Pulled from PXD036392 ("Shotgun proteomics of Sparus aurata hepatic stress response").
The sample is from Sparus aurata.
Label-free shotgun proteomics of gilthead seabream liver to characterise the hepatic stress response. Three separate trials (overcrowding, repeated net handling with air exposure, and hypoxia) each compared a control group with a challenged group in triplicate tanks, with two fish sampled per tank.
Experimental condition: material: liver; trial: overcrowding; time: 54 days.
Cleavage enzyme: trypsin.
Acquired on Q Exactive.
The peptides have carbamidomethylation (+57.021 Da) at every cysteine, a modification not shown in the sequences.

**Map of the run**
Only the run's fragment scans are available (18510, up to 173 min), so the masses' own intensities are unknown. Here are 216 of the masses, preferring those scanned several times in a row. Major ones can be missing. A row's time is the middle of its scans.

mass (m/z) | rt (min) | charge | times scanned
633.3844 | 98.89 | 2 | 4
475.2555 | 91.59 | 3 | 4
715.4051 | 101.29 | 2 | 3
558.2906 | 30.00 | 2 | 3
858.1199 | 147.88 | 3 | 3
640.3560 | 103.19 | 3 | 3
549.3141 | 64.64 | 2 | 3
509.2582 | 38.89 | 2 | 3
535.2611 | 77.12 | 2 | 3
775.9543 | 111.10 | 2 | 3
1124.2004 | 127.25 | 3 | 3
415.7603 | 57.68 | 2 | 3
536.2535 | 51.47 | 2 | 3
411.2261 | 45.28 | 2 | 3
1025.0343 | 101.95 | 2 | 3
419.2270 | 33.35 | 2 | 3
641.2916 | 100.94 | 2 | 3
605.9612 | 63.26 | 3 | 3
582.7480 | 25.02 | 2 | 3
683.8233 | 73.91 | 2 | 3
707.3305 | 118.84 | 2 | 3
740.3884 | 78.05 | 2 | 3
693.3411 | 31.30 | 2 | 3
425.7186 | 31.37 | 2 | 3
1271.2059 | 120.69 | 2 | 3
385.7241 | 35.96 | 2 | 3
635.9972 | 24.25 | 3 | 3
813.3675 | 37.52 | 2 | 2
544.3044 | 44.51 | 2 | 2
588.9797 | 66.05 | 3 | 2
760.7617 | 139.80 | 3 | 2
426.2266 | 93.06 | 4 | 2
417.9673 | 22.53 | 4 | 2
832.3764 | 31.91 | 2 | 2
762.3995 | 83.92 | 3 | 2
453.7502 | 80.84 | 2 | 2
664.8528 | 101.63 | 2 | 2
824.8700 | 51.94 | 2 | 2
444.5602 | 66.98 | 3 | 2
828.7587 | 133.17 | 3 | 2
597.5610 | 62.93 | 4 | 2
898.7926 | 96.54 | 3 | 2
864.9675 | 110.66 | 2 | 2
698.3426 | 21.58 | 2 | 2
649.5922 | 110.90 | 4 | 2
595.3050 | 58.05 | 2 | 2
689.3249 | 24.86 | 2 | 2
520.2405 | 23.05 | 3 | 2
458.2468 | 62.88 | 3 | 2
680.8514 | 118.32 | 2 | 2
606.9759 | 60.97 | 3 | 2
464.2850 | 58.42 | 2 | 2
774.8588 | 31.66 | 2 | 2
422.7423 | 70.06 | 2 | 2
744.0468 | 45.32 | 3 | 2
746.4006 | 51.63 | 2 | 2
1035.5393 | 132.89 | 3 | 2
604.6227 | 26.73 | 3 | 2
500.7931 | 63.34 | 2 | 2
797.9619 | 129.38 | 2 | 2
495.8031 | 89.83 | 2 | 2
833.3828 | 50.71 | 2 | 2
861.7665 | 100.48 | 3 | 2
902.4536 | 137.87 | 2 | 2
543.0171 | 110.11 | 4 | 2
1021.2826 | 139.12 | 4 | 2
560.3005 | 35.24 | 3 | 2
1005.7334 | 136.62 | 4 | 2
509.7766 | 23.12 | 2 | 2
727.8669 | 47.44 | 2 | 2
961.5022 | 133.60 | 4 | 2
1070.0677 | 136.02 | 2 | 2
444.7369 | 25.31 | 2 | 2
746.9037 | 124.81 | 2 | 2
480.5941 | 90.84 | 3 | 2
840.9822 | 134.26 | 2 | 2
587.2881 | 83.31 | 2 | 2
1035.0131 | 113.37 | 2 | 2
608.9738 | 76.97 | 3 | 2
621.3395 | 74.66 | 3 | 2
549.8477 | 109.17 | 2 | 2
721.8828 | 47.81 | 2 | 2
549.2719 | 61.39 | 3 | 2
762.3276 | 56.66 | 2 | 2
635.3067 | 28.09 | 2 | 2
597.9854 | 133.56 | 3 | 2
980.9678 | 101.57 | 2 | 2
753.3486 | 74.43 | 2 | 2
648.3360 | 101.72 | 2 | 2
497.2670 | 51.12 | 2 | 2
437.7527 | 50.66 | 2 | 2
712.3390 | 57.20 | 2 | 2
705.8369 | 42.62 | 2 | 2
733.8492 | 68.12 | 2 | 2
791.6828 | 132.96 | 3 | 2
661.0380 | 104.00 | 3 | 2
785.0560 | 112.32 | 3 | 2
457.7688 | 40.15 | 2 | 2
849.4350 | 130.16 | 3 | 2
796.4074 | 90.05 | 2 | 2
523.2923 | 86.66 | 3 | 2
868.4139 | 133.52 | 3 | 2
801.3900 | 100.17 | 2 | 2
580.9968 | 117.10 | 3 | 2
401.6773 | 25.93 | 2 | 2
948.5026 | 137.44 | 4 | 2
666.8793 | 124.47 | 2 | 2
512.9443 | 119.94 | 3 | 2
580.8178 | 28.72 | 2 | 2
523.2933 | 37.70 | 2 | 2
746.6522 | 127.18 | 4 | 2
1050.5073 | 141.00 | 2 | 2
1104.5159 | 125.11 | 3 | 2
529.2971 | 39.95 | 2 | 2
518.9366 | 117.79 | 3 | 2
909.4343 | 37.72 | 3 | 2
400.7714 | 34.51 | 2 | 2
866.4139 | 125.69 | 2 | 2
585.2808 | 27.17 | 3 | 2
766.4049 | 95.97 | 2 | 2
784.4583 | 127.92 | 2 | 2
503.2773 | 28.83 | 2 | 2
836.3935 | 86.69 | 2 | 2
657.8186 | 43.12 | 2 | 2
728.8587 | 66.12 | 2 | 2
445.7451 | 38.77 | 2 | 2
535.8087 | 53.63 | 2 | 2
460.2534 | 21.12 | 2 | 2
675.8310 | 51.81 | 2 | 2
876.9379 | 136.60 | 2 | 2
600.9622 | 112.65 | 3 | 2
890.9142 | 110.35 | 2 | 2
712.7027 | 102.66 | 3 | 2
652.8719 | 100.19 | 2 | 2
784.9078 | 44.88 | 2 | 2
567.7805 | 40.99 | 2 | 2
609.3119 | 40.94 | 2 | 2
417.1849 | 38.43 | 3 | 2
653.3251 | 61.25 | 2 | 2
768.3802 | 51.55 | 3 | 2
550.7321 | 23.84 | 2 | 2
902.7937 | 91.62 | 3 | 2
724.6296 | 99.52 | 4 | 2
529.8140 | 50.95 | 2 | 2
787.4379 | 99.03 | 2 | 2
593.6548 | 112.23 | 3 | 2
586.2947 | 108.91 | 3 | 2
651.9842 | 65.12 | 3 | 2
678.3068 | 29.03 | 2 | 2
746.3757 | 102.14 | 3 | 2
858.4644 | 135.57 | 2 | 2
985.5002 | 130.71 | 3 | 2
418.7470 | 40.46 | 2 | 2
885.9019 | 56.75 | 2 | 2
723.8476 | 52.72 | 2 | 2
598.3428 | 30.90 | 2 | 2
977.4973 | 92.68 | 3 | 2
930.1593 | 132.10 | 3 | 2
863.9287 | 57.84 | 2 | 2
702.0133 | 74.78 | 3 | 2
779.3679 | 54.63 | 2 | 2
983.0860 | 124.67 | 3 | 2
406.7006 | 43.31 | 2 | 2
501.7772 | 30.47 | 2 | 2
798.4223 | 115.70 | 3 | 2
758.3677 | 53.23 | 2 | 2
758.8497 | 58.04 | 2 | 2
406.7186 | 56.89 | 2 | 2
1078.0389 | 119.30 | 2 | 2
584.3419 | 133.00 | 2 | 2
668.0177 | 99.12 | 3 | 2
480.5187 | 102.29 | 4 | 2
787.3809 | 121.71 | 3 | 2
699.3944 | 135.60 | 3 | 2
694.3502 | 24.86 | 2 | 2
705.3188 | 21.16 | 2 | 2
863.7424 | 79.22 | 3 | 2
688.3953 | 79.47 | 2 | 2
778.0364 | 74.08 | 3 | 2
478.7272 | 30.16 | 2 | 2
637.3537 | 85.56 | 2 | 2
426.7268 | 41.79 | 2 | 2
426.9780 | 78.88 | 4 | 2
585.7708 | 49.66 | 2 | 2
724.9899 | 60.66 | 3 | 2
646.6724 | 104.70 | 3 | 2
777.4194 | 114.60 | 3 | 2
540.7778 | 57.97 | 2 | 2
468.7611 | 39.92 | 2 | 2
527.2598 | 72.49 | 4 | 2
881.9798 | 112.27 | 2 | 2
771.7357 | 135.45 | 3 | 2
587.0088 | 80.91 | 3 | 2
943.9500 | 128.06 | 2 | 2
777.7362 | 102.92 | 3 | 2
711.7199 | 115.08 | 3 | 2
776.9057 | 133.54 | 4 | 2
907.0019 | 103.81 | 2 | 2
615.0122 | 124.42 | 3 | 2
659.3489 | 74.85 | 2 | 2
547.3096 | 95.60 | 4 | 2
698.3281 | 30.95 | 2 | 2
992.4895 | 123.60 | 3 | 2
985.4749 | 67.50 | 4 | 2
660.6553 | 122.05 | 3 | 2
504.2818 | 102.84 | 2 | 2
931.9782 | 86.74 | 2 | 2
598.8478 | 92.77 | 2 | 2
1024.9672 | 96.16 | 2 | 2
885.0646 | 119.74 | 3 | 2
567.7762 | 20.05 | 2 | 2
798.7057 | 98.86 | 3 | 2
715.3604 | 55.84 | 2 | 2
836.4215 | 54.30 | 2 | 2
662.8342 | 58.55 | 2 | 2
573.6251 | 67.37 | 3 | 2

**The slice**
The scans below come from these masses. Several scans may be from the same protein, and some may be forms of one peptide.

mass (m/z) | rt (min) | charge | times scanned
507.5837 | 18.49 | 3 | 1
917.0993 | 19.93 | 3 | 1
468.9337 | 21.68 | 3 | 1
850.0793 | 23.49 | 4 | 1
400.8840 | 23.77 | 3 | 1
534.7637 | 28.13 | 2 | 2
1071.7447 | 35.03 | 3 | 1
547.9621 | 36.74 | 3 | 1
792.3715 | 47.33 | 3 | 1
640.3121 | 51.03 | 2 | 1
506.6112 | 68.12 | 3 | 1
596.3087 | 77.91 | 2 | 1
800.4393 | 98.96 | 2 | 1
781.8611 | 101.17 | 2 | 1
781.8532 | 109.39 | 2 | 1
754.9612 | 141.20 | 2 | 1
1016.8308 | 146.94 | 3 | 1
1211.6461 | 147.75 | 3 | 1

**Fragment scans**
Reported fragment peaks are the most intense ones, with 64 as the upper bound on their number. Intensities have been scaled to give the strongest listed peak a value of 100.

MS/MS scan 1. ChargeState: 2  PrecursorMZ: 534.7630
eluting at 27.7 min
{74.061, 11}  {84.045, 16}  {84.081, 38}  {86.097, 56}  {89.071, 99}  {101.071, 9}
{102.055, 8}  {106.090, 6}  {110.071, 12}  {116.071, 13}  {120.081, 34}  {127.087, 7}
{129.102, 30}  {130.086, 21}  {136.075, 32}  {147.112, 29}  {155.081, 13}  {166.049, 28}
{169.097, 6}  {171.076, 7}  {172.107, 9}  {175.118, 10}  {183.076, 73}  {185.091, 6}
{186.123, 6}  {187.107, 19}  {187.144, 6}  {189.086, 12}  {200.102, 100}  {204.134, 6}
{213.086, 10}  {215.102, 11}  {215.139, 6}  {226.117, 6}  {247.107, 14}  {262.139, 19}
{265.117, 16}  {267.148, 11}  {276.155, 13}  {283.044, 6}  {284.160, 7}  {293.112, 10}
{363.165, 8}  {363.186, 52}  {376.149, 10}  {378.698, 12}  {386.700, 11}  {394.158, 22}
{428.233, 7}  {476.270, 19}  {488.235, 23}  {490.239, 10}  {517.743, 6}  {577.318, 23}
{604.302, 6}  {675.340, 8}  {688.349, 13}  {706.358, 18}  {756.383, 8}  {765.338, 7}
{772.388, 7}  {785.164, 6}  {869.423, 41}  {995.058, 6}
Fragment annotation: y1 +K = 147.112, y2 +D = 262.139, y3 +T = 363.186, y4 +I = 476.270, y5 +T = 577.318, y6 +E = 706.358, y7 +Y = 869.423, b2 +AQ = 200.102, b3 +Y = 363.165, y1-H2O = 129.102, y1-NH3 = 130.086, y6-H2O = 688.349, y8-H2O 2+ = 490.239, b2-NH3 = 183.076, a2 = 172.107, int(TI-CO) = 187.144, int(TI) = 215.139, int(YE-CO) = 265.117, int(YE) = 293.112, int(YET-H2O) = 376.149, int(YET) = 394.158, imm(T) = 74.061, imm(E-H2O) = 84.045, imm(K-NH3) = 84.081, imm(L/I) = 86.097, imm(Q) = 101.071, imm(E) = 102.055, imm(Y) = 136.075
Potential peptides:
#1 AQYETITDK (99%)
From: Keratin 15 (krt94, A0A671TYG4) (or a close relative)

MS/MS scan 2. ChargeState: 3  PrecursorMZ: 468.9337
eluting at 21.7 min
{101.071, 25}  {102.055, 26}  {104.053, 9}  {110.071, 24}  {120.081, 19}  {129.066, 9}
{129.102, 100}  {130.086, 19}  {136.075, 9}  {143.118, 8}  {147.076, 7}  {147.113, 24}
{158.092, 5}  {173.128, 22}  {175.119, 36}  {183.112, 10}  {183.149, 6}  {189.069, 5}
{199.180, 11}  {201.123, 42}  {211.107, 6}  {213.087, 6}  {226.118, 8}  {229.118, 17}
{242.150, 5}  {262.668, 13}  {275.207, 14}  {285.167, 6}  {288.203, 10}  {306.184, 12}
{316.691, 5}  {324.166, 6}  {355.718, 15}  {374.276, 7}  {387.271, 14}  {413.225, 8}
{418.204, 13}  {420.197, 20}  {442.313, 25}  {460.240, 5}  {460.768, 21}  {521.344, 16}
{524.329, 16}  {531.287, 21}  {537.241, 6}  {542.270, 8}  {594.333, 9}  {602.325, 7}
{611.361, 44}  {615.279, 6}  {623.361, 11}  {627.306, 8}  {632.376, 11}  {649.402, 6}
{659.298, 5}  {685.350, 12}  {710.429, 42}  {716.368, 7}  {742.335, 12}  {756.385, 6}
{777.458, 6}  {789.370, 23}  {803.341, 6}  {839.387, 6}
Fragment annotation: y1 +K = 147.113, y2 +K = 275.207, y3 +V = 374.276, y4 +F = 521.344, y5 +Q = 649.402, y7 +GA = 777.458, b6 = 685.350, b7 +A = 756.385, y1-H2O = 129.102, y1-NH3 = 130.086, y5-NH3 = 632.376, y5-NH3 2+ = 316.691, imm(Q) = 101.071, imm(E) = 102.055, imm(F) = 120.081
Potential peptides:
#1 KLQEEGAQFVKK (99%)
From: Podocan (PODN, A0A671UXV7)
Further peaks fit a co-eluting peptide: EVVSHVIR/2 at m/z 469.77, with y1 = 175.119, b2 = 229.118, y2 = 288.203, y3 = 387.271, y4 = 524.329, y5 = 611.361, y6 = 710.429

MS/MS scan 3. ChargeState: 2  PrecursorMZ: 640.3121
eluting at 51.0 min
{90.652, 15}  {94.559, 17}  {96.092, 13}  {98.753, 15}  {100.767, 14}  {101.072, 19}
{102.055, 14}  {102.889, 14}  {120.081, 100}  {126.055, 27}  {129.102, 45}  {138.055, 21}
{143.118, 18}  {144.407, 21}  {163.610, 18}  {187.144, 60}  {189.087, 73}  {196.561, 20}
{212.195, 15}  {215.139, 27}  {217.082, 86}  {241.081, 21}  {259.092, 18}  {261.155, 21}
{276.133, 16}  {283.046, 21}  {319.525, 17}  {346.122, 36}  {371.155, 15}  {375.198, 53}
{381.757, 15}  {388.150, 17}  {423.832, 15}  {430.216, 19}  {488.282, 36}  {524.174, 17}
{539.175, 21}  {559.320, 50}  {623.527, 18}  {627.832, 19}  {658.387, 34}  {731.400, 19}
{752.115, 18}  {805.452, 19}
Fragment annotation: y2 +NK = 261.155, y3 +N = 375.198, y4 +I = 488.282, y5 +A = 559.320, y6 +V = 658.387, y7 +F = 805.452, b2 +SE = 217.082, b3 +E = 346.122, y1-H2O = 129.102, a2 = 189.087, int(EE-H2O) = 241.081, int(EE) = 259.092, imm(E) = 102.055, imm(F) = 120.081
Potential peptides:
#1 SEEEFVAINNK (99%)
From: Lysine--tRNA ligase (KARS1, A0A671XL88)

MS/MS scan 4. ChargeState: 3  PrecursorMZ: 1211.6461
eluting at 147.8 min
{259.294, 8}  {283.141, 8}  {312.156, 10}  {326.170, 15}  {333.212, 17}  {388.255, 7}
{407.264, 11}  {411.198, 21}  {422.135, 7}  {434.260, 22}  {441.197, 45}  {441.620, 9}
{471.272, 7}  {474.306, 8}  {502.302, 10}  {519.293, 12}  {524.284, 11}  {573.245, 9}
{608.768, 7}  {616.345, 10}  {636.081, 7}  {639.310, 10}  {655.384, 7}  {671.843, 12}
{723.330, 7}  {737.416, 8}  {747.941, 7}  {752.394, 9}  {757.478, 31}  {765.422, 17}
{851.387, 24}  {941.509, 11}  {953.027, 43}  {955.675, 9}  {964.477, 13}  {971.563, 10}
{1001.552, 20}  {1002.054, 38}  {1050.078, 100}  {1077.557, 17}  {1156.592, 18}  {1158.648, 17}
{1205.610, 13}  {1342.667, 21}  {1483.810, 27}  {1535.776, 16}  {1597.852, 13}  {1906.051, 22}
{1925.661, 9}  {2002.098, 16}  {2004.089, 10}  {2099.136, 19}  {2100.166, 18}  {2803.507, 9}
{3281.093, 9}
Fragment annotation: y3 +VSK = 333.212, y4 +T = 434.260, y7 +PLL = 757.478, y10 +TNW = 1158.648, y13 +PLD = 1483.810, y14 +N = 1597.852, y17 2+ +PPI = 953.027, y18 +P = 2002.098, y18 2+ = 1001.552, y19 +P = 2099.136, y19 2+ = 1050.078, b3-H2O = 312.156, int(PNA) = 283.141, int(VPE) = 326.170, int(PNAQ) = 411.198, int(PEVD) = 441.197, int(PPPPI) = 502.302, int(PPPIN) = 519.293, int(PNAQL) = 524.284, int(PPPPIN) = 616.345, y18 2+ iso1 = 1002.054
Potential peptides:
#1 ETVPEVDPNAQLLQPPPPINPLDTNWPLLTVSK (90%)
From: Coatomer subunit alpha (COPA, A0A671W9R9)

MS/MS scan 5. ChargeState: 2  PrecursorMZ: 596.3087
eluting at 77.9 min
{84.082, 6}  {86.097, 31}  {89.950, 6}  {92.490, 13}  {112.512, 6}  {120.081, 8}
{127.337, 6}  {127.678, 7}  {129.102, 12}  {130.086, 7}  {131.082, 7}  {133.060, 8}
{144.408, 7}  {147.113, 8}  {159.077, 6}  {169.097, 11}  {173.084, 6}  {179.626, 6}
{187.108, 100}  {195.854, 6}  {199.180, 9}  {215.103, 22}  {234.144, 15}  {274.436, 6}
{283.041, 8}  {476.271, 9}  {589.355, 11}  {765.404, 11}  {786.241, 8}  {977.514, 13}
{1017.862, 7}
Fragment annotation: y1 +K = 147.113, y2 +S = 234.144, y4 +LE = 476.271, y5 +L = 589.355, y9 = 977.514, b2 +DV = 215.103, y1-H2O = 129.102, y1-NH3 = 130.086, a2 = 187.108, int(SA-CO) = 131.082, int(SA) = 159.077, imm(K-NH3) = 84.082, imm(L/I) = 86.097
Potential peptides:
#1 DVSATELLESK (99%)
From: Epiplakin 1 (EPPK1, A0A671YTV5)

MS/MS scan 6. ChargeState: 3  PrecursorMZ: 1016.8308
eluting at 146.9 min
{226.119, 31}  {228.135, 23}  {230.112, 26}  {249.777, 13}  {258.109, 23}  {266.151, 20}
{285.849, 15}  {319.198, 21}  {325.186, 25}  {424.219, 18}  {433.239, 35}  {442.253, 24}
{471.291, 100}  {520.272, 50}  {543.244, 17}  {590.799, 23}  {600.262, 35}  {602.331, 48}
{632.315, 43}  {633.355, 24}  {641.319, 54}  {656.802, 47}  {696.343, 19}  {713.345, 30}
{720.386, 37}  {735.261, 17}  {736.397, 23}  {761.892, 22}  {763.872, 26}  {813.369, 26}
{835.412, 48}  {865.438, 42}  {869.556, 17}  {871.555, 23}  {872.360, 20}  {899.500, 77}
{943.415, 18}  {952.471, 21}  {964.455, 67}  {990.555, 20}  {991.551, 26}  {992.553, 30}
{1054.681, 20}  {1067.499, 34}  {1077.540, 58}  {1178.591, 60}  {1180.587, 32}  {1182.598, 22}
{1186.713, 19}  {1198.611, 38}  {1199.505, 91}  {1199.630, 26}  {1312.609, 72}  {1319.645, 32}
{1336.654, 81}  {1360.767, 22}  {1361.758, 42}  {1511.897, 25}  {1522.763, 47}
Fragment annotation: y3 +TAK = 319.198, y4 +N = 433.239, y5 +S = 520.272, y6 +L = 633.355, y7 +S = 720.386, y8 +D = 835.412, y9 +E = 964.455, y10 +L = 1077.540, y11 +T = 1178.591, y13 +SA = 1336.654, y15 +SV = 1522.763, y15 2+ = 761.892, b7 = 813.369, b10 +EQE = 1199.505, b11 +I = 1312.609, y13-NH3 = 1319.645, b4-NH3 = 424.219
Potential peptides:
#1 LAQQDQEEQEILTSVSATLEDSLSNTAK (99%)
From: MICOS complex subunit MIC60 (IMMT, A0A671VUM2)
Further peaks fit a co-eluting peptide: DGIHSLLESDLTQLLVNPSDPTVMPLNK/3 at m/z 1016.20, with y4 = 471.291, y5 = 602.331, b7 = 736.397, b8 = 865.438, y8 = 899.500, b9 = 952.471, b10 = 1067.499, b11 = 1180.587, y11 = 1198.611

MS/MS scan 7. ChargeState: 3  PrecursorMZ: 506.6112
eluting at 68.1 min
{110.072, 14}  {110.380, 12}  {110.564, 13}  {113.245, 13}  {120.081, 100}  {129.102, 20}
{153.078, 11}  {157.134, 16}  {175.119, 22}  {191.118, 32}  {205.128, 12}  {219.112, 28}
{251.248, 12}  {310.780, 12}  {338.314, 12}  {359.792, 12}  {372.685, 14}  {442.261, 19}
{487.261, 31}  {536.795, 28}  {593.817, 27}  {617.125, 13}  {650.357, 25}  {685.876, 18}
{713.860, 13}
Fragment annotation: y1 +R = 175.119, y9 2+ = 487.261, y10 2+ +V = 536.795, y11 2+ +N = 593.817, y12 2+ +L = 650.357, y13 2+ +A = 685.876, b2 +FA = 219.112, a2 = 191.118, imm(F) = 120.081
Potential peptides:
#1 FALNVAGQSLDARR (90%)
From: Peroxisomal bifunctional enzyme (EHHADH, A0A671Z256)

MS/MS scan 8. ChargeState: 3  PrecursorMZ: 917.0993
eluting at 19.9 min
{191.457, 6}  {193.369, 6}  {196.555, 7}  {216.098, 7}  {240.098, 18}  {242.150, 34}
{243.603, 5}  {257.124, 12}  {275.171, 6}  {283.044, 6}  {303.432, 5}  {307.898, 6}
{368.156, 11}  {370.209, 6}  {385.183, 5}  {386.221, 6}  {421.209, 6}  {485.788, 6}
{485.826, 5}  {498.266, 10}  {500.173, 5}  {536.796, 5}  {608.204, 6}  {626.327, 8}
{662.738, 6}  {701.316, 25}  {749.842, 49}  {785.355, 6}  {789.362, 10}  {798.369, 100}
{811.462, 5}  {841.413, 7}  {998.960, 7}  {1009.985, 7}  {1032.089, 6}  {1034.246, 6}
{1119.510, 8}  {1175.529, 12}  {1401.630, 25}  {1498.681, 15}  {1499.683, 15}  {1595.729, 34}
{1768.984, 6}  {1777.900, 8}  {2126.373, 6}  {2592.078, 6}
Fragment annotation: y2 +QK = 275.171, y11 = 1175.529, y13 +PE = 1401.630, y13 2+ = 701.316, y14 +P = 1498.681, y14 2+ = 749.842, y15 +P = 1595.729, y15 2+ = 798.369, b2 +LQ = 242.150, b3 +Q = 370.209, b4 +Q = 498.266, b5 +Q = 626.327, b7 +QS = 841.413, y15-H2O 2+ = 789.362, int(QS) = 216.098, int(QQ) = 257.124, int(QQQ) = 385.183, int(PPPE) = 421.209, y14 iso1 = 1499.683
Potential peptides:
#1 LQQQQQSQGQPPPEGGEGEREGEQK (90%)
From: Mitochondrial import inner membrane translocase subunit TIM50 (TIMM50, A0A671TTL4)

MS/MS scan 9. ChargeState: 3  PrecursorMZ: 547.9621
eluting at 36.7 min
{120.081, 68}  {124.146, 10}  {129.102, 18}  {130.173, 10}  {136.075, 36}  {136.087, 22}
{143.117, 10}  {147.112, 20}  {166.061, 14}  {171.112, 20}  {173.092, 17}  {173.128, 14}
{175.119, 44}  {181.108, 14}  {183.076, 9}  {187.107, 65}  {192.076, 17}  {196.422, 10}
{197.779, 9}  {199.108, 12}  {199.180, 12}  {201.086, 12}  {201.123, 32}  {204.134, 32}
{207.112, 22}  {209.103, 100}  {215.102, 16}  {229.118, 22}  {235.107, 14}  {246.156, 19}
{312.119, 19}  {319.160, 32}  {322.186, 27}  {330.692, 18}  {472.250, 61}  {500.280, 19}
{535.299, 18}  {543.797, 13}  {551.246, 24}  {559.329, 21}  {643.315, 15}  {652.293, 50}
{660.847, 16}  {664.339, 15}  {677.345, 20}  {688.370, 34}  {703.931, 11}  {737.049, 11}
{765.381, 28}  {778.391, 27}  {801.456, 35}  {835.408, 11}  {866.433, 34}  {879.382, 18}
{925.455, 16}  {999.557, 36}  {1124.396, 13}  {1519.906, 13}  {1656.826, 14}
Fragment annotation: y1 +K = 147.112, y4 +QQR = 559.329, y5 +E = 688.370, y6 +L = 801.456, y8 +PT = 999.557, y8 2+ = 500.280, y9 2+ +S = 543.797, y11 2+ +SF = 660.847, b2 +AH = 209.103, b3 +I = 322.186, b6 +SFS = 643.315, y1-H2O = 129.102, a2 = 181.108, imm(F) = 120.081
Potential peptides:
#1 AHISFSPTLEQQRK (99%)
From: Inter-alpha-trypsin inhibitor heavy chain H3 (ITIH3, A0A671VC43)

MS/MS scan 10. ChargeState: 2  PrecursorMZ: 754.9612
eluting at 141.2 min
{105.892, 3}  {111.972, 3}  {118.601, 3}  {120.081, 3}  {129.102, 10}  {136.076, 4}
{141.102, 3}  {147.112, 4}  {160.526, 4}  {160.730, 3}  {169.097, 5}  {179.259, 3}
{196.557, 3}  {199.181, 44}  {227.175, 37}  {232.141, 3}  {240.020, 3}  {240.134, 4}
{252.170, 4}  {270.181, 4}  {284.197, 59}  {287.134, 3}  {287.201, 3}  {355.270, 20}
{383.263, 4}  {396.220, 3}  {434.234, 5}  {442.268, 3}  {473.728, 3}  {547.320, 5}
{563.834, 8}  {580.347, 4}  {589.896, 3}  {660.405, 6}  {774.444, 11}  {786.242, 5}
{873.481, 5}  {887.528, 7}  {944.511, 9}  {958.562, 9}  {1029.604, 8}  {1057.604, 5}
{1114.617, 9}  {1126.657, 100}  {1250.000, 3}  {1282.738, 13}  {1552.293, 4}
Fragment annotation: y2 +GR = 232.141, y4 +TT = 434.234, y5 +I = 547.320, y6 +L = 660.405, y7 +N = 774.444, y8 +L = 887.528, y9 +A = 958.562, y10 +A = 1029.604, y11 +P = 1126.657, y11 2+ = 563.834, y13 +GV = 1282.738, b2 +LI = 227.175, b3 +G = 284.197, b4 +V = 383.263, a2 = 199.181, a4 = 355.270, int(PA-CO) = 141.102, int(PA) = 169.097, int(PAA) = 240.134, int(IGV) = 270.181, int(NLIT) = 442.268, int(PAALNL) = 580.347
Potential peptides:
#1 LIGVPAALNLITTGR (99%)
From: Peroxisomal bifunctional enzyme (EHHADH, A0A671Z256)
Further peaks fit a co-eluting peptide: LGLLGLANTLAIEGR/2 at m/z 755.95, with y8 = 873.481, y9 = 944.511, y10 = 1057.604, y11 = 1114.617

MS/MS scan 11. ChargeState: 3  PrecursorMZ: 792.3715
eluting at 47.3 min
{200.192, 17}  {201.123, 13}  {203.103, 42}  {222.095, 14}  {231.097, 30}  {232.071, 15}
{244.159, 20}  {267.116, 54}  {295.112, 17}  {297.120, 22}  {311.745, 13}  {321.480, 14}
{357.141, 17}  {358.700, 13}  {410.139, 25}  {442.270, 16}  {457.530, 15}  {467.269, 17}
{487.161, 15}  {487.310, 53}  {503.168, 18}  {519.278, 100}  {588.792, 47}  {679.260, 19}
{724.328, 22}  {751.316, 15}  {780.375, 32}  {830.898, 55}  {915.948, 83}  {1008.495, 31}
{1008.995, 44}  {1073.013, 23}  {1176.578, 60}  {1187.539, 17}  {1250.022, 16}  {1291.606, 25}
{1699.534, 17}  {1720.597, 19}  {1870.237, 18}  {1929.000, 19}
Fragment annotation: y4 = 487.310, y4 2+ = 244.159, y14 2+ = 780.375, y15 2+ +T = 830.898, y17 2+ +GL = 915.948, y19 2+ +GQ = 1008.495, y20 2+ +E = 1073.013, b2 +TE = 231.097, a2 = 203.103, y19 2+ iso1 = 1008.995
Potential peptides:
#1 TEEGQGLTINAQDETGEDGVRR (90%)
From: Serine incorporator 2 (SERINC2, A0A671UXW5)
Further peaks fit a co-eluting peptide: MYDPSGDSTIPSTSK/2 at m/z 793.35, with b2 = 295.112, b3 = 410.139, y5 = 519.278, y12 = 1176.578, y13 = 1291.606

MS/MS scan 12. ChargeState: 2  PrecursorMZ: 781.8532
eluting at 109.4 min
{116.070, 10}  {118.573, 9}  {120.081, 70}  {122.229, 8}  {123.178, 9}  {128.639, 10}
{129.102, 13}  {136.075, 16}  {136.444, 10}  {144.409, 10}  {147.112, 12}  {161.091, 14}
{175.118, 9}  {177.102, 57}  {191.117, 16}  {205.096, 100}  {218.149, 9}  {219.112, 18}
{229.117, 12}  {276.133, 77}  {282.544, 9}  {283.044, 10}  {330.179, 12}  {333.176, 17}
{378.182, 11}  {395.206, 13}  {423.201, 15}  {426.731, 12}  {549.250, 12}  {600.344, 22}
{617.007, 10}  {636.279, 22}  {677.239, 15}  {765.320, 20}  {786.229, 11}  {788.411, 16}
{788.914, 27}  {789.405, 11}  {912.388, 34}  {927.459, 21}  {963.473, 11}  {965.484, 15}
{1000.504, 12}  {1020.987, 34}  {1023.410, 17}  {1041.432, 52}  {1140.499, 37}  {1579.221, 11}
Fragment annotation: y1 +K = 147.112, y2 +A = 218.149, y3 +D = 333.176, y5 +TD = 549.250, y6 +S = 636.279, y7 +E = 765.320, y8 +F = 912.388, y9 +E = 1041.432, y10 +V = 1140.499, b2 +GF = 205.096, b3 +A = 276.133, b4 +F = 423.201, y1-H2O = 129.102, a2 = 177.102, a4 = 395.206, int(FA-CO) = 191.117, int(FA) = 219.112, int(VE) = 229.117, imm(F) = 120.081
Potential peptides:
#1 GFAFVEFESTDDAK (99%)
From: Nucleolin (ncl, A0A671Z3U5)

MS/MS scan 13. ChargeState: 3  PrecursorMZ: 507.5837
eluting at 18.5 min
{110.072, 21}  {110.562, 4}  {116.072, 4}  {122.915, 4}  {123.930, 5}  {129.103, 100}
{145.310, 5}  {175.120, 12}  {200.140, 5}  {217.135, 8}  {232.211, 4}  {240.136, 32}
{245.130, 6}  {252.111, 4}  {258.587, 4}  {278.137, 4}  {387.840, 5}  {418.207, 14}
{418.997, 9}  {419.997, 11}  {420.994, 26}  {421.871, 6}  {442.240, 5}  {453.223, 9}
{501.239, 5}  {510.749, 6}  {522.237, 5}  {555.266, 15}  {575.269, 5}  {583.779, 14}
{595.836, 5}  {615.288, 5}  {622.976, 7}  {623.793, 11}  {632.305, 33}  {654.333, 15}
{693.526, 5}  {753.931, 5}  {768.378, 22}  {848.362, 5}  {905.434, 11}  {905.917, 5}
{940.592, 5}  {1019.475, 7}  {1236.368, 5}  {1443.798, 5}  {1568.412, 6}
Fragment annotation: y1 +R = 175.120, y3 +NE = 418.207, y4 +H = 555.266, y4 2+ = 278.137, y5 +V = 654.333, y6 +N = 768.378, y7 +H = 905.434, y7 2+ = 453.223, y8 +N = 1019.475, y9 2+ +F = 583.779, y10 2+ +P = 632.305, y10 3+ = 421.871, y8-H2O 2+ = 501.239, y9-NH3 2+ = 575.269, y10-NH3 2+ = 623.793, b2-H2O = 240.136, int(PF-CO) = 217.135, int(PF) = 245.130, int(NH) = 252.111, imm(H) = 110.072
Potential peptides:
#1 EKPFNHNVHNER (99%)
From: Elastase-1-like (LOC115570425, A0A671XNM8)

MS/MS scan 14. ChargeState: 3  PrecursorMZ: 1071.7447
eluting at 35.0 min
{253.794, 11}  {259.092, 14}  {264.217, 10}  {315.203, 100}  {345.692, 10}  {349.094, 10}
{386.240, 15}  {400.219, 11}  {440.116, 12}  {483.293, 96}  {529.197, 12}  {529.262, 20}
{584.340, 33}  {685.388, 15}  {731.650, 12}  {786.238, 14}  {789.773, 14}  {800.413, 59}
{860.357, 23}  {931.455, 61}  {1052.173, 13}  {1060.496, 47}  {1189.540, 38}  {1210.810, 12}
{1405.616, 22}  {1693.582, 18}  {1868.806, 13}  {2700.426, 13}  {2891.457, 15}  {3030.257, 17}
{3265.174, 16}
Fragment annotation: y3 +PAK = 315.203, y4 +A = 386.240, y5 +P = 483.293, y6 +T = 584.340, y7 +T = 685.388, y8 +D = 800.413, y9 +M = 931.455, y10 +E = 1060.496, y11 +E = 1189.540, y13 +SE = 1405.616, b4 = 400.219, b5 +E = 529.262, b8 +SED = 860.357, b15 = 1693.582, int(EE) = 259.092
Potential peptides:
#1 AAKEESEDEDDDDEDDSEEEMDTTPAPAK (99%)
From: Nucleolin (ncl, A0A671Z3U5)

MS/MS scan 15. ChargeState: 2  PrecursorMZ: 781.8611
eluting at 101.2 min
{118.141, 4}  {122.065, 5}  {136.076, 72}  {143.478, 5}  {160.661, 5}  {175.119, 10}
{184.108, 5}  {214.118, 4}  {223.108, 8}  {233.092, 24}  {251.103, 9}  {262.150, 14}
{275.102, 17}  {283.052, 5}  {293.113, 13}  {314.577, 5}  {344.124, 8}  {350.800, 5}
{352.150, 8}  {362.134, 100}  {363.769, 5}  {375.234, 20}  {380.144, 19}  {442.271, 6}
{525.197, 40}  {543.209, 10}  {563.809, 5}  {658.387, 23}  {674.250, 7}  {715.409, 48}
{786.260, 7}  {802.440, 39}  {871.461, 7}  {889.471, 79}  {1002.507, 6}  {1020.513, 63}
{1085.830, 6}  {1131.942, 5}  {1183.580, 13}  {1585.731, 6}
Fragment annotation: y1 +R = 175.119, y2 +S = 262.150, y3 +I = 375.234, y6 +PSV = 658.387, y7 +G = 715.409, y8 +S = 802.440, y9 +S = 889.471, y10 +M = 1020.513, y11 +Y = 1183.580, b2 +(ac)-SY = 293.113, b3 +S = 380.144, b4 +Y = 543.209, b5 +M = 674.250, y9-H2O = 871.461, y10-H2O = 1002.507, b2-H2O = 275.102, b3-H2O = 362.134, b4-H2O = 525.197, a3 = 352.150, int(YS-CO) = 223.108, int(YS-H2O) = 233.092, int(YS) = 251.103, imm(Y) = 136.076
Potential peptides:
#1 (ac)-SYSYMSSGPSVISR (99%)
From: Keratin 15 (krt94, A0A671TYG4) (or a close relative)

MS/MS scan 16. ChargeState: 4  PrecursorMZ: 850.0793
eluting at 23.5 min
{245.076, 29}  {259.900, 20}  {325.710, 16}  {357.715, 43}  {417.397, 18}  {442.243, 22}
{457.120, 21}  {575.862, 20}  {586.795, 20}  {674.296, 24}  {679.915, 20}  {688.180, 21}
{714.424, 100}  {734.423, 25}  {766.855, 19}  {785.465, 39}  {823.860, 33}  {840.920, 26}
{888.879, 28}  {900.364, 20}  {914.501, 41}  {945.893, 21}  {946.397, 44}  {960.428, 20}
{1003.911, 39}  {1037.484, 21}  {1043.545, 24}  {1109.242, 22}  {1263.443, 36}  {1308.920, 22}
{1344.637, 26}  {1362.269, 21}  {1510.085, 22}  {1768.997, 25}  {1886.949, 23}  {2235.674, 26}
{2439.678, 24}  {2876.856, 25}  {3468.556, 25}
Fragment annotation: y7 = 714.424, y7 2+ = 357.715, y8 +A = 785.465, y9 +E = 914.501, y10 +E = 1043.545, y11 2+ +E = 586.795, y15 2+ = 823.860, y17 2+ +DE = 945.893, b6 = 674.296, b11 = 1263.443, y17 2+ iso1 = 946.397
Potential peptides:
#1 AKEESEEDDDDEDDEDDDEEEEAPATAAKR (90%)
From: Nucleolin (ncl, A0A671Z3U5)

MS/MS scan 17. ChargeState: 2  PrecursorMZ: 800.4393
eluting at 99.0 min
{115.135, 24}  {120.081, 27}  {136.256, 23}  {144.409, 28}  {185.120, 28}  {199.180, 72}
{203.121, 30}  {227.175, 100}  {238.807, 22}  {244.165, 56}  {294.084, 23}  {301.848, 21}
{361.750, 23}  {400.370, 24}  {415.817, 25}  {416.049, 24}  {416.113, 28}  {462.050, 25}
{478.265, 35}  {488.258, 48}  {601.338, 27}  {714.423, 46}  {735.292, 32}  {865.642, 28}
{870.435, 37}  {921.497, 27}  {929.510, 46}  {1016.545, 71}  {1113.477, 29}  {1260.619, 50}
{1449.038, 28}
Fragment annotation: y4 = 488.258, y5 +L = 601.338, y6 +L = 714.423, y8 +SQ = 929.510, y9 +S = 1016.545, y11 +DE = 1260.619, b2 +LL = 227.175, a2 = 199.180
Potential peptides:
#1 LLIDESSQLLQQGR (99%)
From: UDP-glucose ceramide glucosyltransferase-like 1 (UGGT2, A0A671VSU4)

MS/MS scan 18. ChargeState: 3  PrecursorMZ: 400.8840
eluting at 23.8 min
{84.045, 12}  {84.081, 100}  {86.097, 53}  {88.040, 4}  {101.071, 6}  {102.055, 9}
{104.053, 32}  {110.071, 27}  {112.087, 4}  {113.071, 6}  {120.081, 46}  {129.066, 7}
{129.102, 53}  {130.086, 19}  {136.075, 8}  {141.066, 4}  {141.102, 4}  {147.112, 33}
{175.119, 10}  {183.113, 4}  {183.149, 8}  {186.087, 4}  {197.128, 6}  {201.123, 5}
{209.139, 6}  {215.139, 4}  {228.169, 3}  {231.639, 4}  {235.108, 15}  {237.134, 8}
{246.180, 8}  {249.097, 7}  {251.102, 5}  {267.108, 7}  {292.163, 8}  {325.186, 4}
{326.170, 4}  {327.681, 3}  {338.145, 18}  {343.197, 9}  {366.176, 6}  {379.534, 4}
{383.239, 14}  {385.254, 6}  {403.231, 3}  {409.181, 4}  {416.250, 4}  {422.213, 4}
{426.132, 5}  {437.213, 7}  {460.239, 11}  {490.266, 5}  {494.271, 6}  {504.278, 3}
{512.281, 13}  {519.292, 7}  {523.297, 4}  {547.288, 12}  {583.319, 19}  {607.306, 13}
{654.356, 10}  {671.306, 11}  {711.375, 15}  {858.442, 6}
Fragment annotation: y1 +K = 147.112, y2 +V = 246.180, y3 +H = 383.239, y4 +E = 512.281, y5 +A = 583.319, y5 2+ = 292.163, y6 +A = 654.356, y6 2+ = 327.681, y7 +G = 711.375, y8 +F = 858.442, b2 +KV = 228.169, b3 +D = 343.197, b4 +F = 490.266, b5 +G = 547.288, y1-H2O = 129.102, y1-NH3 = 130.086, y4-H2O = 494.271, b3-H2O = 325.186, b3-NH3 = 326.170, a5 = 519.292, int(AEH) = 338.145, int(EHV) = 366.176, int(AAEH) = 409.181, int(AEHV) = 437.213, imm(E-H2O) = 84.045, imm(K-NH3) = 84.081, imm(D) = 88.040, imm(E) = 102.055, imm(H) = 110.071, imm(F) = 120.081
Potential peptides:
#1 KVDFGAAEHVK (99%)
From: Ubiquinol-cytochrome c reductase core protein 2b (UQCRC2, A0A671TUA6)

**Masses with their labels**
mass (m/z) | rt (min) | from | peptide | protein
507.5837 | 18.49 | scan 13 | EKPFNHNVHNER | Elastase-1-like (A0A671XNM8)
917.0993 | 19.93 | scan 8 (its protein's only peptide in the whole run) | LQQQQQSQGQPPPEGGEGEREGEQK | TIMM50 (rests on one peptide)
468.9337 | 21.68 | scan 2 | KLQEEGAQFVKK | PODN
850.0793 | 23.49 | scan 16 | AKEESEEDDDDEDDEDDDEEEEAPATAAKR | ncl
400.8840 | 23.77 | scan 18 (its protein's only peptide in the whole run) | KVDFGAAEHVK | UQCRC2 (rests on one peptide)
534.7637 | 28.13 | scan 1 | AQYETITDK | krt94 (or a close relative)
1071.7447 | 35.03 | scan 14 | AAKEESEDEDDDDEDDSEEEMDTTPAPAK | ncl
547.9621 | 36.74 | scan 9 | AHISFSPTLEQQRK | ITIH3
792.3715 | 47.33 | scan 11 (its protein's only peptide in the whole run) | TEEGQGLTINAQDETGEDGVRR | SERINC2 (rests on one peptide)
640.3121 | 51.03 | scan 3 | SEEEFVAINNK | KARS1
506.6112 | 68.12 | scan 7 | FALNVAGQSLDARR | EHHADH
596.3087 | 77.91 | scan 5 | DVSATELLESK | EPPK1
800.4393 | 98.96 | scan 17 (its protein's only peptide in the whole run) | LLIDESSQLLQQGR | UGGT2 (rests on one peptide)
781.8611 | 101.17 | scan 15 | (ac)-SYSYMSSGPSVISR | krt94 (or a close relative)
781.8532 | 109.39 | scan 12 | GFAFVEFESTDDAK | ncl
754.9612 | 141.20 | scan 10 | LIGVPAALNLITTGR | EHHADH
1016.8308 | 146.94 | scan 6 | LAQQDQEEQEILTSVSATLEDSLSNTAK | IMMT
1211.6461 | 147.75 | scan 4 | ETVPEVDPNAQLLQPPPPINPLDTNWPLLTVSK | COPA

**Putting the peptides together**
- Scans 1 and 15: 2 peptides of Keratin 15 (krt94, A0A671TYG4). These scans cover residues 2-15 and 260-268 of its 416 residues.
- Scans 7 and 10: 2 peptides of Peroxisomal bifunctional enzyme (EHHADH, A0A671Z256). These scans cover residues 141-155 and 183-196 of its 719 residues.
- Scans 12, 14 and 16: 3 peptides of Nucleolin (ncl, A0A671Z3U5). These scans cover residues 181-209, 218-247 and 485-498 of its 694 residues.